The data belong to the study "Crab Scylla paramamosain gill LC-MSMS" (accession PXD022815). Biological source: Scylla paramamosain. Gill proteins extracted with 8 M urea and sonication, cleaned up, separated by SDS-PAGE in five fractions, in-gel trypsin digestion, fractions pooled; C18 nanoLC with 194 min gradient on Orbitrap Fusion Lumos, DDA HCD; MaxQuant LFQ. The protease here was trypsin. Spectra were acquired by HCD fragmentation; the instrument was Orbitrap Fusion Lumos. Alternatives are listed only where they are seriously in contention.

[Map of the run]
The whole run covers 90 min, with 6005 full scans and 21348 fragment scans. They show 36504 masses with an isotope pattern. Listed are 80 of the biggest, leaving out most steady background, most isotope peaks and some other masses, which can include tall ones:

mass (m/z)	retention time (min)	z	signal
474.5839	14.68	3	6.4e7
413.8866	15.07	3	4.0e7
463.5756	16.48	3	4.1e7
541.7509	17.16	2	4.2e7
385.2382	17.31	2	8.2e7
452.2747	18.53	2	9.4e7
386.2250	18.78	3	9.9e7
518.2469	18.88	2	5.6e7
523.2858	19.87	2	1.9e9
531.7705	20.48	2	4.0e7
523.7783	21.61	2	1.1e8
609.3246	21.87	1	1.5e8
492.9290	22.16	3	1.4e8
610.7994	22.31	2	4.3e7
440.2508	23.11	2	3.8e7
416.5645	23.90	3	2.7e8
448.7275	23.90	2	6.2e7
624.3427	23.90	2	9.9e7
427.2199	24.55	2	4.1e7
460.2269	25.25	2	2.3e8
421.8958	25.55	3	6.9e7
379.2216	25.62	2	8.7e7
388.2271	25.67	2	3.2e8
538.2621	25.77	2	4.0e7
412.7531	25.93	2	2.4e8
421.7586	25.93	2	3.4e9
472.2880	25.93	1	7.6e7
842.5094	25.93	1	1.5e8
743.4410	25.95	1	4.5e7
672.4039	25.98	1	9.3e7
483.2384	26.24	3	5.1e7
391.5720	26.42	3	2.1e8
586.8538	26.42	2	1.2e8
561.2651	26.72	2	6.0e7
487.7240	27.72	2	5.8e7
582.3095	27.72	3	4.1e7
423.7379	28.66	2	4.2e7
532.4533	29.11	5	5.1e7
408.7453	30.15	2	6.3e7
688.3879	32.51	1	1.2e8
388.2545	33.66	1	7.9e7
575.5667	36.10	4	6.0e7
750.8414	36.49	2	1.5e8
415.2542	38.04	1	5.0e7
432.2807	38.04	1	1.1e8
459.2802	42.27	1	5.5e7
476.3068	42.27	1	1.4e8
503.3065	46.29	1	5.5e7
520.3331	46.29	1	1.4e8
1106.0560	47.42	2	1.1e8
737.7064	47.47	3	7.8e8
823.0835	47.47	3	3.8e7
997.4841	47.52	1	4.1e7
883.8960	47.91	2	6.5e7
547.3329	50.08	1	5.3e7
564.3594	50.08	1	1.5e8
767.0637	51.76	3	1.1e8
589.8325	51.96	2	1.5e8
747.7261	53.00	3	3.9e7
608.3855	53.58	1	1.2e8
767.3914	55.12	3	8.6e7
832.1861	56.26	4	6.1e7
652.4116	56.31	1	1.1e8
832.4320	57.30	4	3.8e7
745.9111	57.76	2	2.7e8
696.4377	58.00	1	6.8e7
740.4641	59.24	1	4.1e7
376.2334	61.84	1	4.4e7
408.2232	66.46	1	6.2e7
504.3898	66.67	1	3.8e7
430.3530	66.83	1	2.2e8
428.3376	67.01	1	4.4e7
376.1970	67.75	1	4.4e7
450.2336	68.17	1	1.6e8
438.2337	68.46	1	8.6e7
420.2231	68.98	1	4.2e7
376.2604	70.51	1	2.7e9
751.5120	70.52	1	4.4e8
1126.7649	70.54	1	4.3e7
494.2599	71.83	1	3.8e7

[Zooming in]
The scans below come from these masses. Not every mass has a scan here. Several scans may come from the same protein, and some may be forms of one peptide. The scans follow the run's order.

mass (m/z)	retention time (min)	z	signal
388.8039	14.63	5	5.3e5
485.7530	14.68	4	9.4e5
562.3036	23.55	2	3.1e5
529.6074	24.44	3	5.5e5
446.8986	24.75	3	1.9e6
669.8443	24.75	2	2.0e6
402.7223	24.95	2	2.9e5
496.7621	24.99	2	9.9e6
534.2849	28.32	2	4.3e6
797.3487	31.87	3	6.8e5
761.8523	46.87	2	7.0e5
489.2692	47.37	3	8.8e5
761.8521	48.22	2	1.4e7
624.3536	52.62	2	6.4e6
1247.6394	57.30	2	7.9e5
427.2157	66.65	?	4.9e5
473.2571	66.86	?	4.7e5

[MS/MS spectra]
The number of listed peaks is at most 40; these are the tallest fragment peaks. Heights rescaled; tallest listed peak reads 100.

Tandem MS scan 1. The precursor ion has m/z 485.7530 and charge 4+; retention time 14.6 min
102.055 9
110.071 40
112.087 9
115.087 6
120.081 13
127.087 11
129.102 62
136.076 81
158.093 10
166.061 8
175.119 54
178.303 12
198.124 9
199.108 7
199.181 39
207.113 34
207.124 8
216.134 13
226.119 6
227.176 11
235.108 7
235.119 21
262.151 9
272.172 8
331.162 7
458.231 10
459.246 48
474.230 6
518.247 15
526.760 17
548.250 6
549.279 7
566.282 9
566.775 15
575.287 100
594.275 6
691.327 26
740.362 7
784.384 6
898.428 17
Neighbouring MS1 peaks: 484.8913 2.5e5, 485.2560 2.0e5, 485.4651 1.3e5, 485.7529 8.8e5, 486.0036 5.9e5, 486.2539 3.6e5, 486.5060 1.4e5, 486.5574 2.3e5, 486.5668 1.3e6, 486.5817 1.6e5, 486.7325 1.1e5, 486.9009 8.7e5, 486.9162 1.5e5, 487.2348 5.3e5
Peak annotations:
| m/z | ion |
|---|---|
| 175.119 | y1 +R |
| 459.246 | y3 +HF |
| 458.231 | y7 2+ |
| 526.760 | y8 2+ +H |
| 575.287 | y9 2+ +P |
| 740.362 | y12 2+ +SKD |
| 227.176 | b2 +II |
| 158.093 | y1-NH3 |
| 784.384 | y6-NH3 |
| 898.428 | y7-NH3 |
| 518.247 | y8-NH3 2+ |
| 566.282 | y9-H2O 2+ |
| 566.775 | y9-NH3 2+ |
| 199.181 | a2 |
| 198.124 | internal SK-H2O |
| 207.113 | internal AY-CO |
| 207.124 | internal PH-CO |
| 216.134 | internal SK |
| 235.108 | internal AY |
| 235.119 | internal PH |
| 331.162 | internal SKD |
| 691.327 | internal PHNARD |
| 110.071 | imm. H |
| 112.087 | imm. R-NH3 |
| 120.081 | imm. F |
| 136.076 | imm. Y |
First choice: IIAYSKDPHNARDHFR
Posterior probability: 0.90
Other candidates: -

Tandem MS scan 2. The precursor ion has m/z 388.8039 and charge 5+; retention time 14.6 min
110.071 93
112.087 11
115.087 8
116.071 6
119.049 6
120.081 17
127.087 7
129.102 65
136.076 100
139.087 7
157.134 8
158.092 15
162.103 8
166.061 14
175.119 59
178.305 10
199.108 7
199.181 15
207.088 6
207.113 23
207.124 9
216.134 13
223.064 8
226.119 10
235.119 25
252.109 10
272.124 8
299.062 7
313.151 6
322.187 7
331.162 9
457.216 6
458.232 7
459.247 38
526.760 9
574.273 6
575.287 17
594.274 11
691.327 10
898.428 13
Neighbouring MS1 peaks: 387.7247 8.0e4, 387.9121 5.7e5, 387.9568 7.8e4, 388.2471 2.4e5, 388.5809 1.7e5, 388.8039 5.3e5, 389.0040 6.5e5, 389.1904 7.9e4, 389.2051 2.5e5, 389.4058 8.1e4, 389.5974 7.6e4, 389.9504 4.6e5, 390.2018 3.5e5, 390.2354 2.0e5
The same neutral mass as scan 1, in a different charge state and at about the same time. The peaks in common include that scan's y1, y3, y7 2+, y8 2+ and y9 2+.
Peak annotations:
| m/z | ion |
|---|---|
| 175.119 | y1 +R |
| 322.187 | y2 +F |
| 459.247 | y3 +H |
| 574.273 | y4 +D |
| 458.232 | y7 2+ +NAR |
| 526.760 | y8 2+ +H |
| 575.287 | y9 2+ +P |
| 158.092 | y1-NH3 |
| 898.428 | y7-NH3 |
| 199.181 | a2 |
| 207.124 | internal PH-CO |
| 216.134 | internal SK |
| 235.119 | internal PH |
| 252.109 | internal HN |
| 313.151 | internal SKD-H2O |
| 331.162 | internal SKD |
| 457.216 | internal NARD |
| 691.327 | internal PHNARD |
| 110.071 | imm. H |
| 112.087 | imm. R-NH3 |
| 120.081 | imm. F |
| 136.076 | imm. Y |
First choice: IIAYSKDPHNARDHFR
Posterior probability: 0.90
Other candidates: -

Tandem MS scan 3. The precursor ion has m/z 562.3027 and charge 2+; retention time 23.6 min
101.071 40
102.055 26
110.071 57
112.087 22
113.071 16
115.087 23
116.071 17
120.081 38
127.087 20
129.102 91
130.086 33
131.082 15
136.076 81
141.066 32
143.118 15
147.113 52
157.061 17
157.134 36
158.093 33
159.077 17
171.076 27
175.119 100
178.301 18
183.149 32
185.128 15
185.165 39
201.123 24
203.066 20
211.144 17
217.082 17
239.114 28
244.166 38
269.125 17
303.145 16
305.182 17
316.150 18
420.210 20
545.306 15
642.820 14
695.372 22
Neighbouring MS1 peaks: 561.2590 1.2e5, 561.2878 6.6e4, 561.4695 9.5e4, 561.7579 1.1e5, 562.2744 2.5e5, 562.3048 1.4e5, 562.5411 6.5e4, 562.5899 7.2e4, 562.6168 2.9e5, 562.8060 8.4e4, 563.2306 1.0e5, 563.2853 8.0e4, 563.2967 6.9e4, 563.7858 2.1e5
Peak annotations:
| m/z | ion |
|---|---|
| 147.113 | y1 +K |
| 305.182 | y3 +SA |
| 420.210 | y4 +D |
| 695.372 | y6 +FK |
| 203.066 | b2 +SD |
| 316.150 | b3 +L |
| 129.102 | y1-H2O |
| 130.086 | y1-NH3 |
| 201.123 | y2-NH3 |
| 120.081 | imm. F |
First choice: SDLLFKDSAK
Posterior probability: 0.99
Other candidates: -

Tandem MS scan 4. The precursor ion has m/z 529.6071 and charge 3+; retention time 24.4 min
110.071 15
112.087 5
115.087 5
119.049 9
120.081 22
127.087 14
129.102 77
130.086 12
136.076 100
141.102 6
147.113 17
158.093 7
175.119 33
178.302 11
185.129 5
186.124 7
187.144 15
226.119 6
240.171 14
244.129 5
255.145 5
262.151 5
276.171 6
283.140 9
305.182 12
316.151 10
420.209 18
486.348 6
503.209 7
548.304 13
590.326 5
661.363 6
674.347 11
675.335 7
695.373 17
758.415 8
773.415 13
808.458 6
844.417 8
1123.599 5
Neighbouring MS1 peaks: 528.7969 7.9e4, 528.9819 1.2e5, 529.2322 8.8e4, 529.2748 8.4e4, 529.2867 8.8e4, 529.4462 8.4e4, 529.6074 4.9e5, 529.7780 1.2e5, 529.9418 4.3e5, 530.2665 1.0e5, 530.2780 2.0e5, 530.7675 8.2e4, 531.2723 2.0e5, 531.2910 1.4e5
Against scan 3, this peptide measures about 463.21 Da heavier. Recurring here: that scan's y1, y3, y4 and y6.
Peak annotations:
| m/z | ion |
|---|---|
| 147.113 | y1 +K |
| 305.182 | y3 +SA |
| 420.209 | y4 +D |
| 548.304 | y5 +K |
| 695.373 | y6 +F |
| 808.458 | y7 +L |
| 1123.599 | y10 +SDL |
| 129.102 | y1-H2O |
| 130.086 | y1-NH3 |
| 316.151 | internal SDL |
| 120.081 | imm. F |
| 136.076 | imm. Y |
First choice: YN[+0.9840]GKSDLLFKDSAK
Posterior probability: 0.95
Other candidates: -

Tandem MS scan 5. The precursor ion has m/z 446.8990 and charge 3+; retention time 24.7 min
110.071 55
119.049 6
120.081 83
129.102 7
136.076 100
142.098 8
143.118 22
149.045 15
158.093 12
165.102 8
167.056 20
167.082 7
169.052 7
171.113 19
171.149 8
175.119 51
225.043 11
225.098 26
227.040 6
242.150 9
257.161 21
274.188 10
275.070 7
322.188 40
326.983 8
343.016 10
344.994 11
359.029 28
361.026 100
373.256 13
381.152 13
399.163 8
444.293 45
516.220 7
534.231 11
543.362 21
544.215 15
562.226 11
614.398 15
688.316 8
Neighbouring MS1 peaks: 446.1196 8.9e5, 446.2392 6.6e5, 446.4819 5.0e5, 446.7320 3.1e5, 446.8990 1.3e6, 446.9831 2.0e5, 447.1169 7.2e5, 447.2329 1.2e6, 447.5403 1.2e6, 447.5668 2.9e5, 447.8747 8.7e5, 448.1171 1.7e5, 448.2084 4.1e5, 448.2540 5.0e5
Peak annotations:
| m/z | ion |
|---|---|
| 175.119 | y1 +R |
| 274.188 | y2 +V |
| 373.256 | y3 +V |
| 444.293 | y4 +A |
| 543.362 | y5 +V |
| 614.398 | y6 +A |
| 225.098 | b2 +HS |
| 399.163 | b4 +SS |
| 562.226 | b5 +Y |
| 158.093 | y1-NH3 |
| 257.161 | y2-NH3 |
| 381.152 | b4-H2O |
| 544.215 | b5-H2O |
| 534.231 | a5 |
| 143.118 | internal AV-CO |
| 171.113 | internal AV |
| 242.150 | internal AVA |
| 110.071 | imm. H |
| 136.076 | imm. Y |
First choice: HSSSYYAVAVVR
Posterior probability: 0.99
Other candidates: -

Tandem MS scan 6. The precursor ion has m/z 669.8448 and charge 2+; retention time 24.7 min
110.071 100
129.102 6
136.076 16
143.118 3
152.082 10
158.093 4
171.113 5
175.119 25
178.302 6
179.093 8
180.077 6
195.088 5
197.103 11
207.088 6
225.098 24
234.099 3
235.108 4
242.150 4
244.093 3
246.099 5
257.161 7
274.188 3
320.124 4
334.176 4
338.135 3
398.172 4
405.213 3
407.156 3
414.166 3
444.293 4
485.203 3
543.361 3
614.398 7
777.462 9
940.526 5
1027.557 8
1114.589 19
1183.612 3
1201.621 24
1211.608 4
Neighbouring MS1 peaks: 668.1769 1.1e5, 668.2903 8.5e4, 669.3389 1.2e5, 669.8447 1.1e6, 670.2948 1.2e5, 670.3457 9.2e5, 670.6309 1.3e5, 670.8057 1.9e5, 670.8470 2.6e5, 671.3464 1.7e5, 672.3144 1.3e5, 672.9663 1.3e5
Same neutral mass as scan 5, in a different charge state and at about the same time. Recurring here: that scan's b2, y1, y2, y4, y5 and y6.
Peak annotations:
| m/z | ion |
|---|---|
| 175.119 | y1 +R |
| 274.188 | y2 +V |
| 444.293 | y4 +AV |
| 543.361 | y5 +V |
| 614.398 | y6 +A |
| 777.462 | y7 +Y |
| 940.526 | y8 +Y |
| 1027.557 | y9 +S |
| 1114.589 | y10 +S |
| 1201.621 | y11 +S |
| 225.098 | b2 +HS |
| 158.093 | y1-NH3 |
| 257.161 | y2-NH3 |
| 1183.612 | y11-H2O |
| 207.088 | b2-H2O |
| 197.103 | a2 |
| 143.118 | internal AV-CO |
| 171.113 | internal AV |
| 235.108 | internal YA |
| 242.150 | internal AVA |
| 320.124 | internal SSY-H2O |
| 334.176 | internal YAV |
| 338.135 | internal SSY |
| 398.172 | internal YYA |
| 405.213 | internal YAVA |
| 414.166 | internal SYY |
| 485.203 | internal SYYA |
| 110.071 | imm. H |
| 136.076 | imm. Y |
First choice: HSSSYYAVAVVR
Posterior probability: 0.99
Other candidates: -

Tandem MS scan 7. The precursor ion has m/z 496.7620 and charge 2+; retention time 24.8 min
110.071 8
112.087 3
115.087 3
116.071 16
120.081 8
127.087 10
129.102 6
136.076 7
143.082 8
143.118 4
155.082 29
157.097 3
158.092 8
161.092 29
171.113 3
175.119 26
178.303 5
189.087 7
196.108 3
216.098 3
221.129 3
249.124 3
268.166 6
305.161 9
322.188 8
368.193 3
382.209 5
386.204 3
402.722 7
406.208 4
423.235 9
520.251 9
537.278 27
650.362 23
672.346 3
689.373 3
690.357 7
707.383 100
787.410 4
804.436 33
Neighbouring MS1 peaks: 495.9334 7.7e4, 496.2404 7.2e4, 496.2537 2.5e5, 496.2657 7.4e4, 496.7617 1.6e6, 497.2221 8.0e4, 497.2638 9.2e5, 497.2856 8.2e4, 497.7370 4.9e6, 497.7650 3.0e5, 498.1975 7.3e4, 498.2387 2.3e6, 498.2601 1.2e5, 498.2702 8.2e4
Peak annotations:
| m/z | ion |
|---|---|
| 175.119 | y1 +R |
| 322.188 | y2 +F |
| 423.235 | y3 +T |
| 537.278 | y4 +N |
| 650.362 | y5 +L |
| 707.383 | y6 +G |
| 804.436 | y7 +P |
| 402.722 | y7 2+ |
| 189.087 | b2 +TS |
| 158.092 | y1-NH3 |
| 305.161 | y2-NH3 |
| 406.208 | y3-NH3 |
| 520.251 | y4-NH3 |
| 689.373 | y6-H2O |
| 690.357 | y6-NH3 |
| 787.410 | y7-NH3 |
| 161.092 | a2 |
| 127.087 | internal PG-CO |
| 143.118 | internal GL-CO |
| 155.082 | internal PG |
| 171.113 | internal GL |
| 216.098 | internal NT |
| 221.129 | internal TF-CO |
| 249.124 | internal TF |
| 268.166 | internal PGL |
| 382.209 | internal PGLN |
| 386.204 | internal GLNT |
| 112.087 | imm. R-NH3 |
| 120.081 | imm. F |
First choice: TSPGLNTFR
Posterior probability: 0.99
Other candidates: -

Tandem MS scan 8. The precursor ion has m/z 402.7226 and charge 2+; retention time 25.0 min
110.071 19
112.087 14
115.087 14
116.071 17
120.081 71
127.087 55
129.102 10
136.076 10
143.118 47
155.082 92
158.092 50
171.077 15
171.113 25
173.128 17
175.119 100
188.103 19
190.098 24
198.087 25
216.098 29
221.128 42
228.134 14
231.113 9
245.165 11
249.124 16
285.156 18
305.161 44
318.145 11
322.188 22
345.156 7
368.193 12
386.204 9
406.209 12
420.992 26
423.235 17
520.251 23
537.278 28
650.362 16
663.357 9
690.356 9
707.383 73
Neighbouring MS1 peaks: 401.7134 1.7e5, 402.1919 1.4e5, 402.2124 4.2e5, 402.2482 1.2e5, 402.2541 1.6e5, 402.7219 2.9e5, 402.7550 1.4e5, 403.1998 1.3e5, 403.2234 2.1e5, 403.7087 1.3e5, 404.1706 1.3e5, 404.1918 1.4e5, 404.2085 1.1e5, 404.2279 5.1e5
Compared with scan 7, this peptide measures about 188.08 Da lighter. The peaks in common include that scan's y1, y2, y3, y4, y5 and y6.
Peak annotations:
| m/z | ion |
|---|---|
| 175.119 | y1 +R |
| 322.188 | y2 +F |
| 423.235 | y3 +T |
| 537.278 | y4 +N |
| 650.362 | y5 +L |
| 707.383 | y6 +G |
| 155.082 | b2 +PG |
| 158.092 | y1-NH3 |
| 305.161 | y2-NH3 |
| 406.209 | y3-NH3 |
| 520.251 | y4-NH3 |
| 690.356 | y6-NH3 |
| 127.087 | a2 |
| 143.118 | internal GL-CO |
| 171.113 | internal GL |
| 188.103 | internal NT-CO |
| 198.087 | internal NT-H2O |
| 216.098 | internal NT |
| 221.128 | internal TF-CO |
| 228.134 | internal LN |
| 231.113 | internal TF-H2O |
| 249.124 | internal TF |
| 285.156 | internal GLN |
| 386.204 | internal GLNT |
| 112.087 | imm. R-NH3 |
| 120.081 | imm. F |
First choice: PGLNTFR
Posterior probability: 0.99
Other candidates: -

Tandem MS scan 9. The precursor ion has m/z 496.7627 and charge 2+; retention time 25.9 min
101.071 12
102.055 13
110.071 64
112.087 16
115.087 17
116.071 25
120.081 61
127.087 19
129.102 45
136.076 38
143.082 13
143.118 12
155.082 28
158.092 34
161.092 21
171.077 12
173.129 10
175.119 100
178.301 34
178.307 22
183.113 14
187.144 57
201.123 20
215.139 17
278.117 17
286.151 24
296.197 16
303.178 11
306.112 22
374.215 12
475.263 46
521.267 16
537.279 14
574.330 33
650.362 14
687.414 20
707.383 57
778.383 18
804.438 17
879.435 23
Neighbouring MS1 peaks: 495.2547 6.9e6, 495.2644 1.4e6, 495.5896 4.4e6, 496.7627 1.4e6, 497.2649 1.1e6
Same precursor as scan 7. The peaks in common include scan 7's y1, y4, y5, y6 and y7.
Peak annotations:
| m/z | ion |
|---|---|
| 175.119 | y1 +R |
| 537.279 | y4 +NTF |
| 650.362 | y5 +L |
| 707.383 | y6 +G |
| 804.438 | y7 +P |
| 158.092 | y1-NH3 |
| 171.077 | b2-H2O |
| 161.092 | a2 |
| 112.087 | imm. R-NH3 |
| 120.081 | imm. F |
First choice: TSPGLNTFR
Posterior probability: 0.99
Other candidates: -

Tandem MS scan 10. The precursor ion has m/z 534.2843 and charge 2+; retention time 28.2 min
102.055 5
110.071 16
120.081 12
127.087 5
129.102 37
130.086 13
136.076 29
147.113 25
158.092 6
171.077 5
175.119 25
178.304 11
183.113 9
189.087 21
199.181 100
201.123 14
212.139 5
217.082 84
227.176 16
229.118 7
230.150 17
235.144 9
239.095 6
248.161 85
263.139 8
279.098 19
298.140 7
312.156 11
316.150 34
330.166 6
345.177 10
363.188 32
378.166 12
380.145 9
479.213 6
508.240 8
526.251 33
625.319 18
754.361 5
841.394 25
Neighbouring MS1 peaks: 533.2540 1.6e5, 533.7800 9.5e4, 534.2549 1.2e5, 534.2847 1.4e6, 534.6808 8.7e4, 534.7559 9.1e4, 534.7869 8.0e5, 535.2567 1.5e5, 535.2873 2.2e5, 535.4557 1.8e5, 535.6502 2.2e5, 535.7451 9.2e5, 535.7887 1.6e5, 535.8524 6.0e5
Peak annotations:
| m/z | ion |
|---|---|
| 147.113 | y1 +K |
| 248.161 | y2 +T |
| 363.188 | y3 +D |
| 526.251 | y4 +Y |
| 625.319 | y5 +V |
| 754.361 | y6 +E |
| 841.394 | y7 +S |
| 227.176 | b2 +LL |
| 129.102 | y1-H2O |
| 130.086 | y1-NH3 |
| 230.150 | y2-H2O |
| 345.177 | y3-H2O |
| 508.240 | y4-H2O |
| 199.181 | a2 |
| 183.113 | internal LS-H2O |
| 189.087 | internal SE-CO |
| 201.123 | internal LS |
| 217.082 | internal SE |
| 229.118 | internal EV |
| 235.144 | internal VY-CO |
| 263.139 | internal VY |
| 279.098 | internal YD |
| 298.140 | internal SEV-H2O |
| 312.156 | internal LSE-H2O |
| 316.150 | internal SEV |
| 330.166 | internal LSE |
| 378.166 | internal VYD |
| 380.145 | internal YDT |
| 479.213 | internal SEVY |
| 102.055 | imm. E |
| 136.076 | imm. Y |
First choice: LLSEVYDTK
Posterior probability: 0.99
Other candidates: -

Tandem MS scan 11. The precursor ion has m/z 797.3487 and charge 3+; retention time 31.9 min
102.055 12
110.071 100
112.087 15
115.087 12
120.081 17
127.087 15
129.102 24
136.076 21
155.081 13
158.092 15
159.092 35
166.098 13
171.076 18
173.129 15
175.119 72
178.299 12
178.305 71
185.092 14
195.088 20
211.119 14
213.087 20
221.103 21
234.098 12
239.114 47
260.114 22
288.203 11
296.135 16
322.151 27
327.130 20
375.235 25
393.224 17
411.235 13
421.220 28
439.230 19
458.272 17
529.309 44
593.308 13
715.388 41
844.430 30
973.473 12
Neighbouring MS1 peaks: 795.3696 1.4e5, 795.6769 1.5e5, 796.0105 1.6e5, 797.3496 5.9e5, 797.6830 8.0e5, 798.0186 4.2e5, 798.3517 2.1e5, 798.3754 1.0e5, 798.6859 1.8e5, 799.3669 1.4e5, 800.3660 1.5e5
Peak annotations:
| m/z | ion |
|---|---|
| 175.119 | y1 +R |
| 288.203 | y2 +L |
| 375.235 | y3 +S |
| 593.308 | y5 +AM[+15.9949] |
| 239.114 | b2 +HT |
| 439.230 | b4 +TV |
| 158.092 | y1-NH3 |
| 458.272 | y4-CH4SO |
| 529.309 | y5-CH4SO |
| 715.388 | y6-CH4SO |
| 844.430 | y7-CH4SO |
| 973.473 | y8-CH4SO |
| 221.103 | b2-H2O |
| 322.151 | b3-H2O |
| 421.220 | b4-H2O |
| 211.119 | a2 |
| 411.235 | a4 |
| 185.092 | internal PD-CO |
| 213.087 | internal PD |
| 327.130 | internal PDN |
| 102.055 | imm. E |
| 110.071 | imm. H |
| 112.087 | imm. R-NH3 |
| 159.092 | imm. W |
First choice: HTTVPDNTDGSNNEEWAM[+15.9949]SLR
Posterior probability: 0.90
Other candidates: -

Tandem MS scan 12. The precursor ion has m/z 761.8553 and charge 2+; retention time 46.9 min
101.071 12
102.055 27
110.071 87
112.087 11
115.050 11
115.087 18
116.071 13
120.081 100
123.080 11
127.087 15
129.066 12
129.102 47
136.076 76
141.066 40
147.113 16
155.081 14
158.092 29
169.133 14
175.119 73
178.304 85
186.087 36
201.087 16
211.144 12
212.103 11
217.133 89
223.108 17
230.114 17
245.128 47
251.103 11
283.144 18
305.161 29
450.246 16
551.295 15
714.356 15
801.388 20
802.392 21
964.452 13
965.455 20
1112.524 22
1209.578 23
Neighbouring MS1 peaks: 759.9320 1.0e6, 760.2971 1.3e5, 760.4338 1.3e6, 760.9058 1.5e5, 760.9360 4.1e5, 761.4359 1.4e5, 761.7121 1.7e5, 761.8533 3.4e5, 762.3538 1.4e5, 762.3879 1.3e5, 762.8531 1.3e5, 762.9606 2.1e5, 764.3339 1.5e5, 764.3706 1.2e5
Peak annotations:
| m/z | ion |
|---|---|
| 175.119 | y1 +R |
| 450.246 | y4 +GAF |
| 551.295 | y5 +T |
| 714.356 | y6 +Y |
| 801.388 | y7 +S |
| 964.452 | y8 +Y |
| 115.050 | b2 +GG |
| 186.087 | b3 +A |
| 305.161 | y2-NH3 |
| 158.092 | a3 |
| 212.103 | internal TGA-H2O |
| 230.114 | internal TGA |
| 102.055 | imm. E |
| 112.087 | imm. R-NH3 |
| 120.081 | imm. F |
| 136.076 | imm. Y |
First choice: GGAEPFYSYTGAFR
Posterior probability: 0.99
Other candidates: -

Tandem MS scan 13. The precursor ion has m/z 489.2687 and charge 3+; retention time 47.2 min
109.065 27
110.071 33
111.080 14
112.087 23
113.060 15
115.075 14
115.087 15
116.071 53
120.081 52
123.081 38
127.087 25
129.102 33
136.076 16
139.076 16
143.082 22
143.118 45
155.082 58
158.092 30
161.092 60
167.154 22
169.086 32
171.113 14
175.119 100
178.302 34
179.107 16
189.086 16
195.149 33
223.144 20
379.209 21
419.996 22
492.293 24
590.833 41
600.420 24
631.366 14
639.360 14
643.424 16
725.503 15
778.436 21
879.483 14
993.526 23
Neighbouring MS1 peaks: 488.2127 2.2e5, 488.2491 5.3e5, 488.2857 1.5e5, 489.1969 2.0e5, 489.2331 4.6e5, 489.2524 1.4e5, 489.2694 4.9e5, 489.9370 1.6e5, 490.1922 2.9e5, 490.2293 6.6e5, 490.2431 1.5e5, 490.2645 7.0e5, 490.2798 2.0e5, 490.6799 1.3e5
Compared with scan 7, the neutral mass is about 473.27 Da heavier. Recurring here: that scan's b2 and y1. Shifted by that mass, divided by the ion's charge: that scan's y7 2+ to 639.360 (y11 2+ here).
Peak annotations:
| m/z | ion |
|---|---|
| 175.119 | y1 +R |
| 379.209 | y3 +FG |
| 492.293 | y4 +L |
| 590.833 | y10 2+ |
| 639.360 | y11 2+ +P |
| 189.086 | b2 +TS |
| 158.092 | y1-NH3 |
| 631.366 | y5-NH3 |
| 778.436 | y6-NH3 |
| 879.483 | y7-NH3 |
| 993.526 | y8-NH3 |
| 161.092 | a2 |
| 112.087 | imm. R-NH3 |
| 120.081 | imm. F |
First choice: TSPGLNTFRLFGR
Posterior probability: 0.90
Other candidates: -

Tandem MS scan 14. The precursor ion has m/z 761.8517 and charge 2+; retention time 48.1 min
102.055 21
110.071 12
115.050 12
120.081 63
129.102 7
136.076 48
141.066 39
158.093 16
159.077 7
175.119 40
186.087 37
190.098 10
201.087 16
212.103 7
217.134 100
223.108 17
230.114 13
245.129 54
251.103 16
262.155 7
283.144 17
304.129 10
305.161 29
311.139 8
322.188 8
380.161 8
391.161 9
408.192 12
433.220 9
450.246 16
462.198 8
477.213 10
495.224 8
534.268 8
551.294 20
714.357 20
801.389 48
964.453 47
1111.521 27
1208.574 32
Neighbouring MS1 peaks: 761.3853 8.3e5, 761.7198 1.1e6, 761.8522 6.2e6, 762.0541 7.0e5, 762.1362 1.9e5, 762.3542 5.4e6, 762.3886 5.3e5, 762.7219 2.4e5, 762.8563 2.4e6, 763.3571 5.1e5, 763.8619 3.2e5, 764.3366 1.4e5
The same precursor as scan 12. The peaks in common include that scan's b2, b3, y1, y4, y5, y6, y7 and y8.
Peak annotations:
| m/z | ion |
|---|---|
| 175.119 | y1 +R |
| 322.188 | y2 +F |
| 450.246 | y4 +GA |
| 551.294 | y5 +T |
| 714.357 | y6 +Y |
| 801.389 | y7 +S |
| 964.453 | y8 +Y |
| 1111.521 | y9 +F |
| 1208.574 | y10 +P |
| 115.050 | b2 +GG |
| 186.087 | b3 +A |
| 305.161 | y2-NH3 |
| 433.220 | y4-NH3 |
| 534.268 | y5-NH3 |
| 158.093 | a3 |
| 141.066 | internal TG-H2O |
| 159.077 | internal TG |
| 201.087 | internal AE |
| 212.103 | internal TGA-H2O |
| 217.134 | internal PF-CO |
| 223.108 | internal YS-CO |
| 230.114 | internal TGA |
| 245.129 | internal PF |
| 251.103 | internal YS |
| 283.144 | internal FY-CO |
| 311.139 | internal FY |
| 408.192 | internal PFY |
| 495.224 | internal PFYS |
| 102.055 | imm. E |
| 120.081 | imm. F |
| 136.076 | imm. Y |
First choice: GGAEPFYSYTGAFR
Posterior probability: 0.99
Other candidates: -

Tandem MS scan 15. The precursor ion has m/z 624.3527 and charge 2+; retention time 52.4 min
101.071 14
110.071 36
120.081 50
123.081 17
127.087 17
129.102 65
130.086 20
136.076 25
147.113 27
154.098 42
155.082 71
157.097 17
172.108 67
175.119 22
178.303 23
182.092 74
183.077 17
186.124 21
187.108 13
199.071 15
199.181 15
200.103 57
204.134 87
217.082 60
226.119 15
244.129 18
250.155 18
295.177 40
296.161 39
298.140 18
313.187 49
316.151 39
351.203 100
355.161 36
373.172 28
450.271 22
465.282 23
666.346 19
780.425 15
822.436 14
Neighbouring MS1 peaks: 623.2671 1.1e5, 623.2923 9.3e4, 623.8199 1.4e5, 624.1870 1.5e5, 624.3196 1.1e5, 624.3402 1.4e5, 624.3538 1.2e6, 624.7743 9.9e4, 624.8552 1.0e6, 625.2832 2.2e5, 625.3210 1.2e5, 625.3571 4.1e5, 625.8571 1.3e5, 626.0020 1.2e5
Peak annotations:
| m/z | ion |
|---|---|
| 147.113 | y1 +K |
| 204.134 | y2 +G |
| 351.203 | y3 +F |
| 450.271 | y4 +V |
| 666.346 | y6 +SE |
| 822.436 | y8 +GV |
| 200.103 | b2 +QA |
| 313.187 | b3 +L |
| 129.102 | y1-H2O |
| 130.086 | y1-NH3 |
| 186.124 | y2-H2O |
| 187.108 | y2-NH3 |
| 182.092 | b2-H2O |
| 183.077 | b2-NH3 |
| 295.177 | b3-H2O |
| 296.161 | b3-NH3 |
| 465.282 | b5-H2O |
| 780.425 | b8-H2O |
| 101.071 | a1 |
| 172.108 | a2 |
| 157.097 | internal GV |
| 199.071 | internal SE-H2O |
| 217.082 | internal SE |
| 226.119 | internal GVS-H2O |
| 244.129 | internal GVS |
| 298.140 | internal VSE-H2O |
| 316.151 | internal VSE |
| 373.172 | internal GVSE |
| 120.081 | imm. F |
First choice: QALLGVSEVFGK
Posterior probability: 0.99
Other candidates: -

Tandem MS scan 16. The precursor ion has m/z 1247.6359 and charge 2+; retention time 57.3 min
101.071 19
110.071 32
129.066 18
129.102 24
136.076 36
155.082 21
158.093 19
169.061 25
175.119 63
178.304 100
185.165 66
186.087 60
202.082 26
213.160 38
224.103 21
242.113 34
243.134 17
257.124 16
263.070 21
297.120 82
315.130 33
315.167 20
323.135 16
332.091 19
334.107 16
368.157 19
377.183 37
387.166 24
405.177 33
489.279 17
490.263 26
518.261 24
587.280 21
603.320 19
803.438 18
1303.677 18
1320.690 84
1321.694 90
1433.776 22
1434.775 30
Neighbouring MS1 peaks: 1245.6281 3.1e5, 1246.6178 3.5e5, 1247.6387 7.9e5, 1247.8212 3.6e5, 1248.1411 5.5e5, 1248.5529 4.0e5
Peak annotations:
| m/z | ion |
|---|---|
| 175.119 | y1 +R |
| 489.279 | y4 +SNL |
| 603.320 | y5 +N |
| 803.438 | y7 +SI |
| 1320.690 | y12 |
| 1433.776 | y13 +L |
| 213.160 | b2 +VI |
| 158.093 | y1-NH3 |
| 185.165 | a2 |
| 224.103 | internal PGS-H2O |
| 242.113 | internal PGS |
| 257.124 | internal GQA |
| 297.120 | internal EGQ-H2O |
| 315.130 | internal EGQ |
| 315.167 | internal SIN |
| 334.107 | internal ADM[+15.9949] |
| 405.177 | internal PGSY |
| 518.261 | internal PGSYL |
| 101.071 | imm. Q |
| 136.076 | imm. Y |
| 1321.694 | y12 13C |
| 1434.775 | y13 13C |
First choice: VIEGQADM[+15.9949]SILPGSYLSINSNLR picked at isotope +1
Posterior probability: 0.90
Other candidates: -

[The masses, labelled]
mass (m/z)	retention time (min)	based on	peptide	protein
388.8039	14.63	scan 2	IIAYSKDPHNARDHFR	Transferrin-like domain-containing protein (A0AAW0UVA1)
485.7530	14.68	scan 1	IIAYSKDPHNARDHFR	Transferrin-like domain-containing protein (A0AAW0UVA1)
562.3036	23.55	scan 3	SDLLFKDSAK	Transferrin-like domain-containing protein (A0AAW0UVA1)
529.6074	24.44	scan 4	YN[+0.9840]GKSDLLFKDSAK	Transferrin-like domain-containing protein (A0AAW0UVA1)
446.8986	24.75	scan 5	HSSSYYAVAVVR	Transferrin-like domain-containing protein (A0AAW0UVA1)
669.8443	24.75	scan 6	HSSSYYAVAVVR	Transferrin-like domain-containing protein (A0AAW0UVA1)
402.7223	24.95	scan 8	PGLNTFR	Transferrin-like domain-containing protein (A0AAW0UVA1)
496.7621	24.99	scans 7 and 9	TSPGLNTFR	Transferrin-like domain-containing protein (A0AAW0UVA1)
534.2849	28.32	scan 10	LLSEVYDTK	Transferrin-like domain-containing protein (A0AAW0UVA1)
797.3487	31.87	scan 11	HTTVPDNTDGSNNEEWAM[+15.9949]SLR	Transferrin-like domain-containing protein (A0AAW0UVA1)
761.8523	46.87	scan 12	GGAEPFYSYTGAFR	Transferrin-like domain-containing protein (A0AAW0UVA1)
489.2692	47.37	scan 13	TSPGLNTFRLFGR	Transferrin-like domain-containing protein (A0AAW0UVA1)
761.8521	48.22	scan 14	GGAEPFYSYTGAFR	Transferrin-like domain-containing protein (A0AAW0UVA1)
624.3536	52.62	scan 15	QALLGVSEVFGK	Transferrin-like domain-containing protein (A0AAW0UVA1)
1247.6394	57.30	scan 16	VIEGQADM[+15.9949]SILPGSYLSINSNLR picked at isotope +1	Transferrin-like domain-containing protein (A0AAW0UVA1)
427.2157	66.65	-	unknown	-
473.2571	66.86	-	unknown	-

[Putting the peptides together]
- Scans 1, 2, 3, 4, 5, 6, 7, 8, 9, 10, 11, 12, 13, 14, 15 and 16: 12 peptides of Transferrin-like domain-containing protein (O3P69_000894, A0AAW0UVA1). These scans cover residues 462-470, 474-485, 579-592, 606-626, 676-714 and 786-824 of its 1377 residues.